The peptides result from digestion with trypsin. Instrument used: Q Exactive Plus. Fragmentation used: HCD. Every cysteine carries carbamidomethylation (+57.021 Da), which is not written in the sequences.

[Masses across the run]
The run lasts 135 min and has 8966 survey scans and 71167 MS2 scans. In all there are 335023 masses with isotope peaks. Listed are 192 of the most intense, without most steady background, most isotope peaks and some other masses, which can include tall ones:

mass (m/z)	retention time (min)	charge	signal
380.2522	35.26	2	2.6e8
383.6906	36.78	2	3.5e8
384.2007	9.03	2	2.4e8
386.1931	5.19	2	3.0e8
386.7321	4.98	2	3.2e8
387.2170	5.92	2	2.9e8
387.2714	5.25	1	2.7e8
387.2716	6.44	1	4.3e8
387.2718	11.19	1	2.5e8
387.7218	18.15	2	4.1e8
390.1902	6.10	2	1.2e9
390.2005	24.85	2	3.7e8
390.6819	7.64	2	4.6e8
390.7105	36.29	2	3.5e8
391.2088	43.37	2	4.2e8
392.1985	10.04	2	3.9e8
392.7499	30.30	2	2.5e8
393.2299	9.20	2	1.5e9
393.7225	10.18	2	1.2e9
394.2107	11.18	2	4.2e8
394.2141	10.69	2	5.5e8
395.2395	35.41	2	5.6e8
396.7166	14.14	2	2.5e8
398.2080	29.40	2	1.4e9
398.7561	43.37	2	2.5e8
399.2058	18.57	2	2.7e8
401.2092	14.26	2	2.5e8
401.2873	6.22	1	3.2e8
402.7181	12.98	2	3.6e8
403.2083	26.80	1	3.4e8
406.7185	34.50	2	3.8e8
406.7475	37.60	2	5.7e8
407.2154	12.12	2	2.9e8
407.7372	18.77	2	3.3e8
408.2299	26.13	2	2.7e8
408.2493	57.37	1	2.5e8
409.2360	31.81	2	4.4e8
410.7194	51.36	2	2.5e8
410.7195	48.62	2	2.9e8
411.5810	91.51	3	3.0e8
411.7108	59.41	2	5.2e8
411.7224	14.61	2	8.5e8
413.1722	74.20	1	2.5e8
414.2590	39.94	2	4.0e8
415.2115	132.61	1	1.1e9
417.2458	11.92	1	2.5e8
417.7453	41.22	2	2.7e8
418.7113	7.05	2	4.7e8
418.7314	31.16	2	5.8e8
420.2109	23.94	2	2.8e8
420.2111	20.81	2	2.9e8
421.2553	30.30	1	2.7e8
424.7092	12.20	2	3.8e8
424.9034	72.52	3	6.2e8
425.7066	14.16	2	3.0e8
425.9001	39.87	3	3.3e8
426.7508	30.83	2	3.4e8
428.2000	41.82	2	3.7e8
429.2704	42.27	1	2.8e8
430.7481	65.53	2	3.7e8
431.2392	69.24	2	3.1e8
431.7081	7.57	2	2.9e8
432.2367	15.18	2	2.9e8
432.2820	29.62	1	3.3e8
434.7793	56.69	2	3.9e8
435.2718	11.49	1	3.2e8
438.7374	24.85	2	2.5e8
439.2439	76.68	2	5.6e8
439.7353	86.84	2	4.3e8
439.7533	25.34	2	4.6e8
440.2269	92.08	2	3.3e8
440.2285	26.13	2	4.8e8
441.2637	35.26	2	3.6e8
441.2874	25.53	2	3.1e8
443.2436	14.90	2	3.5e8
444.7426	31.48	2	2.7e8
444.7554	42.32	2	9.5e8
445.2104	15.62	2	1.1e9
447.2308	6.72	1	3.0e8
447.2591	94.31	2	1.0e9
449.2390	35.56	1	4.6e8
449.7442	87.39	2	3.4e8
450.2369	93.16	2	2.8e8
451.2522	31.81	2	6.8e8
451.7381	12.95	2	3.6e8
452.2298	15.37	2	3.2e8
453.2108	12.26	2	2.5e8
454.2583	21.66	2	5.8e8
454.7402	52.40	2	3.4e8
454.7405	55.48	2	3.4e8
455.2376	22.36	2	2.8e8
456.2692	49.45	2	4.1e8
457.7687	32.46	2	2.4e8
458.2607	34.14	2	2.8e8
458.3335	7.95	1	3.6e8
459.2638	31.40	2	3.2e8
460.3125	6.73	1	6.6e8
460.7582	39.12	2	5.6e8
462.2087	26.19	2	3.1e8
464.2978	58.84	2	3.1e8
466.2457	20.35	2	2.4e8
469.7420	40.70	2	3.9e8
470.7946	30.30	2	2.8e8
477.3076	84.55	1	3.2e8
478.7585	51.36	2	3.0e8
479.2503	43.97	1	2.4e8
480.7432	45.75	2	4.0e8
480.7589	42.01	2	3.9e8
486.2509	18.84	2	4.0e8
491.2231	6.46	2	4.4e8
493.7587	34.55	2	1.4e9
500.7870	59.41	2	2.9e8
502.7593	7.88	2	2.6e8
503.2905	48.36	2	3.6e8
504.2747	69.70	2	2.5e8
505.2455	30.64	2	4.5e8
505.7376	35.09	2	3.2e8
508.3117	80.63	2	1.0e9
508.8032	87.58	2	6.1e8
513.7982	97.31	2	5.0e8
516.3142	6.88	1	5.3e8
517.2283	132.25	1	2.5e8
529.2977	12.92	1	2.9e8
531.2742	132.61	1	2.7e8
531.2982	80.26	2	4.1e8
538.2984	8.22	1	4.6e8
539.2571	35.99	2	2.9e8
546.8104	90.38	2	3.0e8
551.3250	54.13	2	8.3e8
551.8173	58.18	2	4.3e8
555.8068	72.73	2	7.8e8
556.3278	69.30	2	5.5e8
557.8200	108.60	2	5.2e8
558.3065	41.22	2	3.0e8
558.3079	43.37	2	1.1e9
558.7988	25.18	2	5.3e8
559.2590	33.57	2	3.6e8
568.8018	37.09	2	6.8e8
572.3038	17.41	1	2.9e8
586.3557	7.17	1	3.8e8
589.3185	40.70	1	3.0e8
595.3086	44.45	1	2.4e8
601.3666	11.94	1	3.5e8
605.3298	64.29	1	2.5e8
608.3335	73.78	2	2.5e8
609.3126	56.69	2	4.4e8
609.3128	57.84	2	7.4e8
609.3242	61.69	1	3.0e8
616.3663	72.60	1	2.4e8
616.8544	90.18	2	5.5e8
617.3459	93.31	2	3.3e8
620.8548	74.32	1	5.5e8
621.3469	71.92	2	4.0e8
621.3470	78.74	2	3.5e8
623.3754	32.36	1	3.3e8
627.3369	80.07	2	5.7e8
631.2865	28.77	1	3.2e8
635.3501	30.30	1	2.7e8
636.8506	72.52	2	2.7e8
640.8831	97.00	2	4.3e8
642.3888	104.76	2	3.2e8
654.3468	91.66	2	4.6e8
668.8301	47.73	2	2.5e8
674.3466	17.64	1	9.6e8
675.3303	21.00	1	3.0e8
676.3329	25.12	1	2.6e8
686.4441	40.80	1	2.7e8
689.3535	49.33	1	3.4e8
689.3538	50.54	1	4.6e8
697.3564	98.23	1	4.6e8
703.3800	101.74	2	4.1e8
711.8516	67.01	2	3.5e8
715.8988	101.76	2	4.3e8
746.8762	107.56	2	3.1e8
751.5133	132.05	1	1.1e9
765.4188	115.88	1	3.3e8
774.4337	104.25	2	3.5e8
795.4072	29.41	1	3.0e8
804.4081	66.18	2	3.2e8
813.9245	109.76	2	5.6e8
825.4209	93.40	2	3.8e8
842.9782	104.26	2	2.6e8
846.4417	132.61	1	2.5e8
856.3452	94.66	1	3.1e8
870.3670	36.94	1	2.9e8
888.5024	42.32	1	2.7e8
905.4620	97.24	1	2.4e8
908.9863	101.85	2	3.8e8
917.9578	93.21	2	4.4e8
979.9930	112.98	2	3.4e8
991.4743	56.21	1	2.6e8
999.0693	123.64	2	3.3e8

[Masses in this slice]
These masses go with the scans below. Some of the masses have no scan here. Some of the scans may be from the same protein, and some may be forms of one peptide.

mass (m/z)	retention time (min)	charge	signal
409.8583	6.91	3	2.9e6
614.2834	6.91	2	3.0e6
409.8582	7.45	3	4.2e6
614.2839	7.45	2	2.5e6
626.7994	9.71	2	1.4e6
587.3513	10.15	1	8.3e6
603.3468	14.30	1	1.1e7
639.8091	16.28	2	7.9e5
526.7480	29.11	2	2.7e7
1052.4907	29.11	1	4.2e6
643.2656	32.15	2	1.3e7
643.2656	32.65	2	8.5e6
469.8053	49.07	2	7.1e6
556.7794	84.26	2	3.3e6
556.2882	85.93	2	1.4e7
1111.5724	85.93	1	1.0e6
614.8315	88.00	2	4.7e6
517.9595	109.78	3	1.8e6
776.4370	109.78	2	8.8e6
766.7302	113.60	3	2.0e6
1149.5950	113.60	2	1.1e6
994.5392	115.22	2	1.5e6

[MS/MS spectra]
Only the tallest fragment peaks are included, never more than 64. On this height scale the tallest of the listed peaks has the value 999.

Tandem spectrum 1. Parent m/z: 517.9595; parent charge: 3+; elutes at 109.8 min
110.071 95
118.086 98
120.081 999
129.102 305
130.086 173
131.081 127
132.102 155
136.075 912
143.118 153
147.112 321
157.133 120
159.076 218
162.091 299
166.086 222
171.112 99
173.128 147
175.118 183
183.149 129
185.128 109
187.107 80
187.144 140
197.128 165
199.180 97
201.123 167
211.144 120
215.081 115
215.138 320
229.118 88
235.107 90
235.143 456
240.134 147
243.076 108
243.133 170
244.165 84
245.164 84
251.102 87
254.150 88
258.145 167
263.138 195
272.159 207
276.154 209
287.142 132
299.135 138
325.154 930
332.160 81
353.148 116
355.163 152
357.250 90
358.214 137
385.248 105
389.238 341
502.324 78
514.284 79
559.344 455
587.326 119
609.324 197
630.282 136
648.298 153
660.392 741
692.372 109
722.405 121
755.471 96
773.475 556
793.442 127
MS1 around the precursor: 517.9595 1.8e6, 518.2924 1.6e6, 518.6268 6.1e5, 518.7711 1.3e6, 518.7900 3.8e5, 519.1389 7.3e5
Ranked matches:
#1 VYSAGTSILTGILEK, probability 99%
Fragment annotation:
y1 147.11
y2 276.15
y3 389.24
y4 502.32
y5 559.34
y6 660.39
y7 773.48
b2 263.14
y1-H2O 129.10
y1-NH3 130.09
y2-H2O 258.15
y7-H2O 755.47
b3-H2O 332.16
b7-H2O 648.30
a2 235.14
internal LTG-H2O 254.15
internal LTG 272.16
imm Y 136.08

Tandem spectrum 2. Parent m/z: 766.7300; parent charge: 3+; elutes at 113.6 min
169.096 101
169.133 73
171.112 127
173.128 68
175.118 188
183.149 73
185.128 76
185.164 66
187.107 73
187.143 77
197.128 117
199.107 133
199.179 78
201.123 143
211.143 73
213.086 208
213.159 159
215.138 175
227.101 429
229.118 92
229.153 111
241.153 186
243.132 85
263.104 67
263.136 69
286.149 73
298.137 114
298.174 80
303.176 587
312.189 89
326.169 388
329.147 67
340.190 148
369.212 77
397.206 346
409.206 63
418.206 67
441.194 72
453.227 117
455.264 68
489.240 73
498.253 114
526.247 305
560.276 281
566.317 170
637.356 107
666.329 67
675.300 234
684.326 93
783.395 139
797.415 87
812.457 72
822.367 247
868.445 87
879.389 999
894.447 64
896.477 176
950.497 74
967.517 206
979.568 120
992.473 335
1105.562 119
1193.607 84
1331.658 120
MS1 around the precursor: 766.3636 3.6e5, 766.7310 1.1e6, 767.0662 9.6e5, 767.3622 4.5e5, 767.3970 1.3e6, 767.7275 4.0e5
Ranked matches:
#1 AVANVNDVIAPEIIGFDAADQR, probability 99%
Fragment annotation:
y1 175.12
y2 303.18
y3 418.21
y4 489.24
y5 560.28
y6 675.30
y7 822.37
y8 879.39
y9 992.47
y10 1105.56
y12 1331.66
y12 2+ 666.33
b2 171.11
b5 455.26
b7 684.33
b8 783.40
b9 896.48
b10 967.52
b12 1193.61
y2-NH3 286.15
y6-H2O 2+ 329.15
b10-NH3 950.50
internal AP 169.10
internal IA 185.13
internal VI-CO 185.16
internal PE-CO 199.11
internal VI 213.16
internal EI-CO 215.14
internal PE 227.10
internal EI 243.13
internal APE 298.14

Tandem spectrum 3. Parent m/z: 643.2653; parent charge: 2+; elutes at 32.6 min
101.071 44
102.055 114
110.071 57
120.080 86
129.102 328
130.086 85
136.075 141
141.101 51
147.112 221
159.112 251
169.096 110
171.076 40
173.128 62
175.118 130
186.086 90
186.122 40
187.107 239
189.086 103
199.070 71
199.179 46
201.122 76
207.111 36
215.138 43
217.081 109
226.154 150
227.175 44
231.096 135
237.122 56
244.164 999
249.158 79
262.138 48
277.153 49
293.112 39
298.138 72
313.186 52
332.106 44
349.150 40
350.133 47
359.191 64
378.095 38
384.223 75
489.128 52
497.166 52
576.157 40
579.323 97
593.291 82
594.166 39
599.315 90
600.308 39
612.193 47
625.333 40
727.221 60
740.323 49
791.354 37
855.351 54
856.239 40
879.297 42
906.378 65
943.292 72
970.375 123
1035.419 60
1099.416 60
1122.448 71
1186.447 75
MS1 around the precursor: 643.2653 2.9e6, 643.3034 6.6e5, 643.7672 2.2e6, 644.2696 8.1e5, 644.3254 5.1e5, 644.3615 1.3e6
Ranked matches:
#1 VSEN[Deamidated]DM[Oxidation]SFDPK, probability 99%
Fragment annotation:
y1 147.11
y2 244.16
y3 359.19
y5 593.29
y6 740.32
y7 855.35
y8 970.38
y9 1099.42
y10 1186.45
b2 187.11
y1-H2O 129.10
y1-NH3 130.09
y2-H2O 226.15
y7-CH4SO 791.35
y8-CH4SO 906.38
y9-CH4SO 1035.42
y10-CH4SO 1122.45
b2-H2O 169.10
b3-H2O 298.14
a2 159.11
internal SE-CO 189.09
internal SE-H2O 199.07
internal SE 217.08
internal SEN[Deamidated] 332.11
internal SFD 350.13
internal N[Deamidated]DM[Oxidation] 378.10
internal DM[Oxidation]SF 497.17
imm E 102.06
imm F 120.08

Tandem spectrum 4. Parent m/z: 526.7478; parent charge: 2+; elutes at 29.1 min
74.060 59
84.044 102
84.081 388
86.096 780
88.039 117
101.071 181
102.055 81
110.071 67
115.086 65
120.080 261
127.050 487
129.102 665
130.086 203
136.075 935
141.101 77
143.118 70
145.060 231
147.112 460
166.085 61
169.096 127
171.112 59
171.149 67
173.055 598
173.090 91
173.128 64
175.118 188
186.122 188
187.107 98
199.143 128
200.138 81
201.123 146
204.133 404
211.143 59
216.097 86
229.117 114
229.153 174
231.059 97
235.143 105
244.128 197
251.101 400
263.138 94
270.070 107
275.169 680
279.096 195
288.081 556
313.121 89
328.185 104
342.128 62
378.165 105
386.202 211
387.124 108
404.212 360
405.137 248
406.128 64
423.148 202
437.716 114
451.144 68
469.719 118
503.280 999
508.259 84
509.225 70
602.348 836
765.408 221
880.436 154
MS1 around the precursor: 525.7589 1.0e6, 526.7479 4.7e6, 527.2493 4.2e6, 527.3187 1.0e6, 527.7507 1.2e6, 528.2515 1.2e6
Ranked matches:
#1 GN[Deamidated]DYVVEAGK, probability 98%
Fragment annotation:
y1 147.11
y2 204.13
y3 275.17
y4 404.21
y5 503.28
y6 602.35
y7 765.41
y8 880.44
b2 173.06
b3 288.08
b4 451.14
y1-H2O 129.10
y1-NH3 130.09
y2-H2O 186.12
y2-NH3 187.11
y4-H2O 386.20
b3-H2O 270.07
a2 145.06
a4 423.15
internal VV-CO 171.15
internal VV 199.14
internal VE-CO 201.12
internal VE 229.12
internal N[Deamidated]D 231.06
internal YV-CO 235.14
internal DY-CO 251.10
internal YV 263.14
internal DY 279.10
internal VVE 328.19
internal DYV 378.17
imm E-H2O 84.04
imm K-NH3 84.08
imm D 88.04
imm E 102.06
imm Y 136.08

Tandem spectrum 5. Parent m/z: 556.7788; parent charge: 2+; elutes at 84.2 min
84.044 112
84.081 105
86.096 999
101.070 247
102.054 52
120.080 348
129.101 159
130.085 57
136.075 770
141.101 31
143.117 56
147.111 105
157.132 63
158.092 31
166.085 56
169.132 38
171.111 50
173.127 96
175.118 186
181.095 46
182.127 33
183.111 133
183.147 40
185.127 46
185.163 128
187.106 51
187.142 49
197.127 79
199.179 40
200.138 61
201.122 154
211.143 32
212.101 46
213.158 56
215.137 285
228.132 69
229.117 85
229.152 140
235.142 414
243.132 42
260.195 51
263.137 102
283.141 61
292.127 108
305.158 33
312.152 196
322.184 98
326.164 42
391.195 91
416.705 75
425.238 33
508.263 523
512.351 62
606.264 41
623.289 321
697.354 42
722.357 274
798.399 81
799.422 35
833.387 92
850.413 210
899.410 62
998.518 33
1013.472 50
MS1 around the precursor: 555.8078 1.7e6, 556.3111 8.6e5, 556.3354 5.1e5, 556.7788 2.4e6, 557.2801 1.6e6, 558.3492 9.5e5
Ranked matches:
#1 VYQVN[Deamidated]WFR, probability 99%
Fragment annotation:
y1 175.12
y2 322.18
y3 508.26
y4 623.29
y5 722.36
y6 850.41
y7 1013.47
b2 263.14
b3 391.20
y1-NH3 158.09
y2-NH3 305.16
y4-NH3 606.26
y6-NH3 833.39
a2 235.14
internal QV-CO 200.14
internal QV 228.13
internal YQ 292.13
imm Q-NH3 84.04
imm Q 101.07
imm F 120.08
imm Y 136.08

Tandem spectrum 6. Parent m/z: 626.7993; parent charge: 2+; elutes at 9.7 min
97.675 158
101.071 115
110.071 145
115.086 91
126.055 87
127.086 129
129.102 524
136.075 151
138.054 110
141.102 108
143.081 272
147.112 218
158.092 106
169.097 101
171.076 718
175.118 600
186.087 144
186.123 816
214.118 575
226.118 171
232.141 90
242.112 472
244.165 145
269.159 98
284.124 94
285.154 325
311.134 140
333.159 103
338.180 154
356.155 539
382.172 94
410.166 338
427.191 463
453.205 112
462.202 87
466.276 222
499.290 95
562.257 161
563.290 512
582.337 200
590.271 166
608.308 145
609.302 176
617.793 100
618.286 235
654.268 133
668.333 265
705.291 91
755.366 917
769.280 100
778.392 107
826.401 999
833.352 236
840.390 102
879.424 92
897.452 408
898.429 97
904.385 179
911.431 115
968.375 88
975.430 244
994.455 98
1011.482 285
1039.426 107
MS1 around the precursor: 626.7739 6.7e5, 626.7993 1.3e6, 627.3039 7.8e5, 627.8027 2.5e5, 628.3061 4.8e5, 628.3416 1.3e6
Ranked matches:
#1 [Delta:H(2)C(2)]-SGANAASSDYKR, probability 85%
Fragment annotation:
y1 175.12
y3 466.28
y5 668.33
y6 755.37
y7 826.40
y9 1011.48
b2 171.08
b3 242.11
b4 356.16
b5 427.19
y1-NH3 158.09
y4-H2O 563.29
y8-H2O 879.42
y9-NH3 994.46
b5-NH3 410.17
a2 143.08
a3 214.12
p-H2O 2+ 617.79
p-NH3 2+ 618.29
internal AN 186.09
imm Y 136.08

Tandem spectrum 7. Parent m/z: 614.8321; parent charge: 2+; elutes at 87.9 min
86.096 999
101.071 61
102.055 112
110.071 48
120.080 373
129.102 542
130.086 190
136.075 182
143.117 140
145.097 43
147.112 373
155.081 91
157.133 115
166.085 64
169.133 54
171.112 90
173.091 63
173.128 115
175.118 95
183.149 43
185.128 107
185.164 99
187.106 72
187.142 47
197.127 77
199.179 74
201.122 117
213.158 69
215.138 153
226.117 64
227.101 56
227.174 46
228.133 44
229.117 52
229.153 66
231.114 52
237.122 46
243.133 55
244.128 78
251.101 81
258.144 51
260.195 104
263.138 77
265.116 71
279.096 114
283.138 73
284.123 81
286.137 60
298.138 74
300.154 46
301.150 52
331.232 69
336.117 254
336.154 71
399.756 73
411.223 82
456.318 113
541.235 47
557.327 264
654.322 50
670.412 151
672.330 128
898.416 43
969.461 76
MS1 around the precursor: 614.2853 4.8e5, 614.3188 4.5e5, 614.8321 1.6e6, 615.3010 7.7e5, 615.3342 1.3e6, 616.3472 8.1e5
Ranked matches:
#1 [Gln->pyro-Glu]-QFGDKLPEAIK, probability 99%
Fragment annotation:
y1 147.11
y2 260.20
y3 331.23
y5 557.33
y6 670.41
y7 2+ 399.76
b6 672.33
b9 969.46
y1-H2O 129.10
y1-NH3 130.09
b5-H2O 541.24
b6-H2O 654.32
a2 231.11
internal AI-CO 157.13
internal AI 185.13
internal PE 227.10
internal DK 244.13
internal PEA 298.14
internal GDK 301.15
internal LPEA 411.22
imm L/I 86.10
imm Q 101.07
imm E 102.06
imm F 120.08

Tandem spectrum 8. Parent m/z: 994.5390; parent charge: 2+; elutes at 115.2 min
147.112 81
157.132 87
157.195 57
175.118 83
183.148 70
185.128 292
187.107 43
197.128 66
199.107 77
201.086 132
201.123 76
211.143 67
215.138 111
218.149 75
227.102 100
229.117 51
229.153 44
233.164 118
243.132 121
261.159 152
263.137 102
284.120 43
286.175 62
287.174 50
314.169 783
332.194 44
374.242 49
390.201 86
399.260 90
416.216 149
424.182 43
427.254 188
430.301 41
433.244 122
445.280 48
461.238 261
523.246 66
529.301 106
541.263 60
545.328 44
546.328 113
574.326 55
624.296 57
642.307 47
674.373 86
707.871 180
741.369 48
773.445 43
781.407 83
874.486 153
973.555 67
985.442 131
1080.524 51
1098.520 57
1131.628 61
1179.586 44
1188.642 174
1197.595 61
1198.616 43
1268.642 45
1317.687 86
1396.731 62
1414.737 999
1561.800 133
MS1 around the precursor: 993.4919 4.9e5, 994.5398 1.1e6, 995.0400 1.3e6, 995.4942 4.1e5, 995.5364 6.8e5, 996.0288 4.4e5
Ranked matches:
#1 IAELFPEGGTVTVEDLVAK, probability 90%
Fragment annotation:
y1 147.11
y2 218.15
y4 430.30
y5 545.33
y6 674.37
y7 773.45
y8 874.49
y9 973.56
y11 1131.63
y12 1188.64
y13 1317.69
y14 1414.74
y14 2+ 707.87
y15 1561.80
y15 2+ 781.41
b2 185.13
b3 314.17
b4 427.25
b5 574.33
y2-NH3 201.12
y14-H2O 1396.73
a2 157.13
a3 286.18
a4 399.26
a5 546.33
internal PE-CO 199.11
internal AE 201.09
internal EL-CO 215.14
internal PE 227.10
internal VE 229.12
internal LF-CO 233.16
internal EL 243.13
internal LF 261.16
internal ELF 390.20
internal AELF 461.24
internal PEGGTV 541.26

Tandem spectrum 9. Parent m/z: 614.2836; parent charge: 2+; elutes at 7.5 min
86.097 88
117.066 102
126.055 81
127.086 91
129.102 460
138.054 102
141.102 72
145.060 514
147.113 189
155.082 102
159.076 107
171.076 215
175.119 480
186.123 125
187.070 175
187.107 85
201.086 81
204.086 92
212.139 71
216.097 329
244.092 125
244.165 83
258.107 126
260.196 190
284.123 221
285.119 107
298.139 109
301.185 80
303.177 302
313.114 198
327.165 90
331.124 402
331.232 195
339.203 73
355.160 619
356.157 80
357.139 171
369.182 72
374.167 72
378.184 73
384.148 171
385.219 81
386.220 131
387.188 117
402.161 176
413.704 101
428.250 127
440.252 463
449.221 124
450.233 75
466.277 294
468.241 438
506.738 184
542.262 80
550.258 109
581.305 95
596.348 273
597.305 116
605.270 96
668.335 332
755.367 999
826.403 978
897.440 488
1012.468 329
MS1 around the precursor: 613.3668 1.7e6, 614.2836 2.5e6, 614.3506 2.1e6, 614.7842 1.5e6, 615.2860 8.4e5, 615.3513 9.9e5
Against scan 6, the neutral mass is about 25.03 Da lighter. The peaks in common include that scan's y1, y3, y5, y6 and y7. Shifted by that mass: that scan's b4 to 331.12, b5 to 402.16.
Ranked matches:
#1 SGAN[Deamidated]AASSDYKR, probability 99%
Fragment annotation:
y1 175.12
y3 466.28
y4 581.31
y5 668.34
y6 755.37
y6 2+ 378.18
y7 826.40
y7 2+ 413.70
y8 897.44
y8 2+ 449.22
y9 1012.47
y9 2+ 506.74
b2 145.06
b3 216.10
b4 331.12
b5 402.16
y6-H2O 2+ 369.18
b4-H2O 313.11
b5-H2O 384.15
a2 117.07
a5 374.17
internal AS 159.08
internal AN[Deamidated] 187.07
internal GAN[Deamidated] 244.09
internal AN[Deamidated]A 258.11

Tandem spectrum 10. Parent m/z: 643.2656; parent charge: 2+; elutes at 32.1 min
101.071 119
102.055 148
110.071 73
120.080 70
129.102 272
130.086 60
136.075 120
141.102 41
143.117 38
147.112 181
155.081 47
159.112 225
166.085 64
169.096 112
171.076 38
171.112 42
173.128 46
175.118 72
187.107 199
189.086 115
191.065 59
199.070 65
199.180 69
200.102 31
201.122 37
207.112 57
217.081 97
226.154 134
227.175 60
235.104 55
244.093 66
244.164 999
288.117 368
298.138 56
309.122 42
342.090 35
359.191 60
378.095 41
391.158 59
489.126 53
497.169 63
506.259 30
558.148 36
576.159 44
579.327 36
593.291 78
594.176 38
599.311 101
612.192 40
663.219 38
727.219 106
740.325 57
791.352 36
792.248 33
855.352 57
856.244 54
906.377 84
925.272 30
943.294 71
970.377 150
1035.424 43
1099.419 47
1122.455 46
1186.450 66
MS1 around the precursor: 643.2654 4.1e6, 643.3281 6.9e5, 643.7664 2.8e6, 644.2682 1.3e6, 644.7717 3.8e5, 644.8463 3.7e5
The same precursor as scan 3. The peaks in common include that scan's y2, y3, y5, y6, y7, y8, y9 and y10.
Ranked matches:
#1 VSEN[Deamidated]DM[Oxidation]SFDPK, probability 99%
Fragment annotation:
y1 147.11
y2 244.16
y3 359.19
y4 506.26
y5 593.29
y6 740.33
y7 855.35
y8 970.38
y9 1099.42
y10 1186.45
b2 187.11
y1-H2O 129.10
y1-NH3 130.09
y2-H2O 226.15
y7-CH4SO 791.35
y8-CH4SO 906.38
y9-CH4SO 1035.42
y10-CH4SO 1122.46
b2-H2O 169.10
b3-H2O 298.14
a2 159.11
internal SE-CO 189.09
internal SE-H2O 199.07
internal SF-CO 207.11
internal SE 217.08
internal SF 235.10
internal N[Deamidated]DM[Oxidation] 378.10
internal DM[Oxidation]SF 497.17
imm E 102.06
imm F 120.08

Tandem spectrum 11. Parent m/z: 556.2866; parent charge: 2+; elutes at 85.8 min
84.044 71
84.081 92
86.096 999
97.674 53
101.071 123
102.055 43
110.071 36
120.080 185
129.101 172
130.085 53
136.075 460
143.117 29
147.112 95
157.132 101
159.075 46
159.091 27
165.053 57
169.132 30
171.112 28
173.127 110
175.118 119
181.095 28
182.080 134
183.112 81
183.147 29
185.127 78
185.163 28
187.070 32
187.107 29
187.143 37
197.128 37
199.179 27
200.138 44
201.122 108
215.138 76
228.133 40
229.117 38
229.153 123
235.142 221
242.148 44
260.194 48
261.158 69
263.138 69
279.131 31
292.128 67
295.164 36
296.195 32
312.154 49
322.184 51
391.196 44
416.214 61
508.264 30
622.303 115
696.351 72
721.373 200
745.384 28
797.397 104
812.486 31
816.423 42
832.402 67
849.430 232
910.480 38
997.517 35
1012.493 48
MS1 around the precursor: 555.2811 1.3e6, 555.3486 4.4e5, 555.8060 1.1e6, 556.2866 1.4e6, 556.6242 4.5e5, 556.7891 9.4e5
Relative to scan 5, the neutral mass is about 0.98 Da lighter. Shared peaks include that scan's b2, b3, y1, y2 and y3. Moved by the same mass: that scan's y4 to 622.30, y5 to 721.37, y6 to 849.43, y7 to 1012.49.
Ranked matches:
#1 VYQVNWFR, probability 99%
Fragment annotation:
y1 175.12
y2 322.18
y3 508.26
y4 622.30
y5 721.37
y6 849.43
y7 1012.49
b2 263.14
b3 391.20
y6-NH3 832.40
a2 235.14
imm Q-NH3 84.04
imm Q 101.07
imm F 120.08
imm Y 136.08
imm W 159.09

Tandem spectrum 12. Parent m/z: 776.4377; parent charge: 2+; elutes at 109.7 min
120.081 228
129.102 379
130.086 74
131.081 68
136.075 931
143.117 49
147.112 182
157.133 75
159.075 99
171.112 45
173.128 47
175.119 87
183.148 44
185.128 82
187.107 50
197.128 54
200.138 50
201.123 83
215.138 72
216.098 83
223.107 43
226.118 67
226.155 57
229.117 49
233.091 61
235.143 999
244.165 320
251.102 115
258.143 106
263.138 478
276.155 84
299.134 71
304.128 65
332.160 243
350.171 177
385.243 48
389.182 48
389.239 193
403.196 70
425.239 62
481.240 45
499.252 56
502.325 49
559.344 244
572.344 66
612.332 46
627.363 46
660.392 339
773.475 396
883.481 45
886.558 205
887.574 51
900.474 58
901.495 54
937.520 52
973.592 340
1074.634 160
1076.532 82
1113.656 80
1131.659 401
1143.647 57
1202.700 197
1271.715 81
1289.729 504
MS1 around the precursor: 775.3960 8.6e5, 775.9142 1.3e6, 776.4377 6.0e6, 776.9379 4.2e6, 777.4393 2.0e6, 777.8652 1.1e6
The same neutral mass as scan 1, in a different charge state and at about the same time. Recurring here: scan 1's b2, y1, y2, y3, y4, y5, y6 and y7.
Ranked matches:
#1 VYSAGTSILTGILEK, probability 99%
Fragment annotation:
y1 147.11
y2 276.16
y3 389.24
y4 502.33
y5 559.34
y6 660.39
y7 773.48
y8 886.56
y9 973.59
y10 1074.63
y11 1131.66
y12 1202.70
y13 1289.73
b2 263.14
b3 350.17
y1-H2O 129.10
y1-NH3 130.09
y2-H2O 258.14
y11-H2O 1113.66
y13-H2O 1271.72
b3-H2O 332.16
b4-H2O 403.20
a2 235.14
internal SA-CO 131.08
internal GI-CO 143.12
internal SA 159.08
internal GI 171.11
internal SI-CO 173.13
internal LT-H2O 197.13
internal SI 201.12
internal LT 215.14
internal SAG 216.10
internal YS-CO 223.11
internal YS-H2O 233.09
internal YS 251.10
internal ILTG 385.24
imm Y 136.08

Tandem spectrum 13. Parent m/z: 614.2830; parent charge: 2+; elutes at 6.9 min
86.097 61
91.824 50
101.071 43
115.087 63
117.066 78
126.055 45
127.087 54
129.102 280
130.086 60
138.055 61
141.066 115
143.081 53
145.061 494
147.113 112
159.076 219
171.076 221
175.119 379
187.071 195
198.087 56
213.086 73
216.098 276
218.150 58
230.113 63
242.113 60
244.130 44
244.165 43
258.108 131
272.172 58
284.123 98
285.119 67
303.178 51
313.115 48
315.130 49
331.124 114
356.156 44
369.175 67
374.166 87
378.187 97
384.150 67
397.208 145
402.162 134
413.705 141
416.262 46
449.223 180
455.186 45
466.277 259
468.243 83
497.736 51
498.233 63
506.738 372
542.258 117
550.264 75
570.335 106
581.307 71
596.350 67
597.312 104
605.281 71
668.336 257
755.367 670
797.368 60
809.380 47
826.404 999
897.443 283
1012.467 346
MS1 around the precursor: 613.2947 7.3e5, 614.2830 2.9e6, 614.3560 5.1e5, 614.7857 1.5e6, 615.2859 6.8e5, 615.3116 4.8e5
The same precursor as scan 9. The peaks in common include that scan's y6, y6 2+, y7, y7 2+, y8, y8 2+, y9 and y9 2+.
Ranked matches:
#1 SGAN[Deamidated]AASSDYKR, probability 99%
Fragment annotation:
y1 175.12
y3 466.28
y4 581.31
y5 668.34
y6 755.37
y6 2+ 378.19
y7 826.40
y7 2+ 413.71
y8 897.44
y8 2+ 449.22
y9 1012.47
y9 2+ 506.74
y10 2+ 542.26
b2 145.06
b3 216.10
b4 331.12
b5 402.16
y7-NH3 809.38
y9-H2O 2+ 497.74
b3-H2O 198.09
b4-H2O 313.12
b5-H2O 384.15
b6-H2O 455.19
a2 117.07
a5 374.17
p-H2O 2+ 605.28
internal AA-CO 115.09
internal AS-H2O 141.07
internal AA 143.08
internal AS 159.08
internal AN[Deamidated] 187.07
internal AAS 230.11
internal AN[Deamidated]A 258.11
internal GAN[Deamidated]A 315.13
y9-H2O 2+ M+1 498.23

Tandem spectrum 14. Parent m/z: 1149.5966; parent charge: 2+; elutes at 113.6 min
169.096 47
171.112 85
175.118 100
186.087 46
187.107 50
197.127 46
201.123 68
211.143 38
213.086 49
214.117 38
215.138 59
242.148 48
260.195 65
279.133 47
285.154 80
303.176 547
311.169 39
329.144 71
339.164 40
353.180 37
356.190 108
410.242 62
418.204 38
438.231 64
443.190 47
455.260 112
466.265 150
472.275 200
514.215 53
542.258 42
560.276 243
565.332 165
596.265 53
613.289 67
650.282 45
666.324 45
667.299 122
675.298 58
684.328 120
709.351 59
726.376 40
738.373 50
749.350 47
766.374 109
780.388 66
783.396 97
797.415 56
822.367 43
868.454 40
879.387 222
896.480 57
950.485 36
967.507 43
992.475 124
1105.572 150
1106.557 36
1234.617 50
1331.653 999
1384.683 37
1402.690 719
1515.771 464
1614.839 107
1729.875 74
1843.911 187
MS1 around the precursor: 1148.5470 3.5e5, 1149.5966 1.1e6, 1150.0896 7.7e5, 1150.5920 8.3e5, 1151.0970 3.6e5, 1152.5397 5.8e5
The same neutral mass as scan 2, in a different charge state and at about the same time. Shared peaks include scan 2's y3, y5, y6, y7, y8, y9, y12 and y12 2+.
Ranked matches:
#1 AVANVNDVIAPEIIGFDAADQR, probability 90%
Fragment annotation:
y1 175.12
y2 303.18
y3 418.20
y5 560.28
y6 675.30
y7 822.37
y8 879.39
y9 992.48
y12 1331.65
y12 2+ 666.32
y13 1402.69
y14 1515.77
y15 1614.84
y16 1729.88
y17 1843.91
b2 171.11
b3 242.15
b4 356.19
b5 455.26
b7 684.33
b8 783.40
b9 896.48
b10 967.51
y13-H2O 1384.68
b4-NH3 339.16
b5-NH3 438.23
b7-NH3 667.30
b8-NH3 766.37
b10-NH3 950.49
internal AP 169.10
internal AN 186.09
internal NV 214.12
internal VAN 285.15
internal VND 329.14
internal NVND 443.19

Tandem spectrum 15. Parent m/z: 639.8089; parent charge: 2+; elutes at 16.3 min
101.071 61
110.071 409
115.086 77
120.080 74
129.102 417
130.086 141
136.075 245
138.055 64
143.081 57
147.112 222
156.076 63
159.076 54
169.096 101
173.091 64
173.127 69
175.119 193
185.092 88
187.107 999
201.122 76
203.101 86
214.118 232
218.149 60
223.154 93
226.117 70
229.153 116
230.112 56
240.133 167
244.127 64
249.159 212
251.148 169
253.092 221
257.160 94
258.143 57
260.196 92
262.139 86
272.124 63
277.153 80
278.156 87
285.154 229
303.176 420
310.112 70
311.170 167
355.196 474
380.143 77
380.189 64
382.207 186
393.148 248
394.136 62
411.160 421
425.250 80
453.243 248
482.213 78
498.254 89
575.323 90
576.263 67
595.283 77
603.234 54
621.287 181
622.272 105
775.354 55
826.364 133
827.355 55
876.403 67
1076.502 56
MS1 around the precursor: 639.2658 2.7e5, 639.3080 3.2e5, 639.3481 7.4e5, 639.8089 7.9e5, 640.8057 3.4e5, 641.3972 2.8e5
Ranked matches:
#1 TTIHSYTGDQR, probability 99%
Fragment annotation:
y1 175.12
y2 303.18
y5 576.26
y7 826.36
y8 2+ 482.21
y9 1076.50
b2 203.10
b4 453.24
b2-H2O 185.09
a4 425.25
imm Q 101.07
imm H 110.07
imm Y 136.08

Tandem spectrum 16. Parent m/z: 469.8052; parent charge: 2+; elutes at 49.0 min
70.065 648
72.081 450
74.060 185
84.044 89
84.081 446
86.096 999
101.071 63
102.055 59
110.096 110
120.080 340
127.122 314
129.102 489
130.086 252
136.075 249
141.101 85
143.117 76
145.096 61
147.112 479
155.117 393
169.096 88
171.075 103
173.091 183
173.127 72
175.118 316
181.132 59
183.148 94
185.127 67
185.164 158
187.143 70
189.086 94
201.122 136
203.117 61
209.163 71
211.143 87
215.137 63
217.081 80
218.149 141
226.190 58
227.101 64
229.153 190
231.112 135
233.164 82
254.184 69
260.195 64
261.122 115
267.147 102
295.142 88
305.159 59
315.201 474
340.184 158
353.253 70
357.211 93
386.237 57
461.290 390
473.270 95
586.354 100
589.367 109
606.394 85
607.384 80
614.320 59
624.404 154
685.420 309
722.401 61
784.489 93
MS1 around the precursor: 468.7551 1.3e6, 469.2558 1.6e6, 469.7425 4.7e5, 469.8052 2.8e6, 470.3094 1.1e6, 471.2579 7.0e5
Ranked matches:
#1 [Delta:H(2)C(2)]-KVVISAPAK, probability 90%
Fragment annotation:
y1 147.11
y2 218.15
y3 315.20
y4 386.24
y5 473.27
y6 586.35
y7 685.42
y8 784.49
b1 155.12
b2 254.18
b3 353.25
b6 624.40
y1-H2O 129.10
y1-NH3 130.09
y2-NH3 201.12
b6-H2O 606.39
a1 127.12
a2 226.19
p-NH3 2+ 461.29
internal AP-CO 141.10
internal AP 169.10
imm P 70.07
imm V 72.08
imm K-NH3 84.08
imm L/I 86.10

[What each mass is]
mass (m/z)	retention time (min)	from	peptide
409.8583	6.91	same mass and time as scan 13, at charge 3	SGAN[Deamidated]AASSDYKR
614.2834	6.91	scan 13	SGAN[Deamidated]AASSDYKR
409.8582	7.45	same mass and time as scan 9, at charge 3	SGAN[Deamidated]AASSDYKR
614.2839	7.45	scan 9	SGAN[Deamidated]AASSDYKR
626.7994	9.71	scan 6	[Delta:H(2)C(2)]-SGANAASSDYKR
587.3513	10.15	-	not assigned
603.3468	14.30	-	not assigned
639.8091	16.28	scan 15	TTIHSYTGDQR
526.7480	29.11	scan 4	GN[Deamidated]DYVVEAGK
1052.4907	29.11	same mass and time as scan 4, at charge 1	GN[Deamidated]DYVVEAGK
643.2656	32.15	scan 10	VSEN[Deamidated]DM[Oxidation]SFDPK
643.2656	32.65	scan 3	VSEN[Deamidated]DM[Oxidation]SFDPK
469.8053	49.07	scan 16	[Delta:H(2)C(2)]-KVVISAPAK
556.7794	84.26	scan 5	VYQVN[Deamidated]WFR
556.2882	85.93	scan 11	VYQVNWFR
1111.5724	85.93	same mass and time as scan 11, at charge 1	VYQVNWFR
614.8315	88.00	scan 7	[Gln->pyro-Glu]-QFGDKLPEAIK
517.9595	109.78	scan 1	VYSAGTSILTGILEK
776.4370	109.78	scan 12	VYSAGTSILTGILEK
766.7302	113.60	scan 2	AVANVNDVIAPEIIGFDAADQR
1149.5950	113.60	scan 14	AVANVNDVIAPEIIGFDAADQR
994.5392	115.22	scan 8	IAELFPEGGTVTVEDLVAK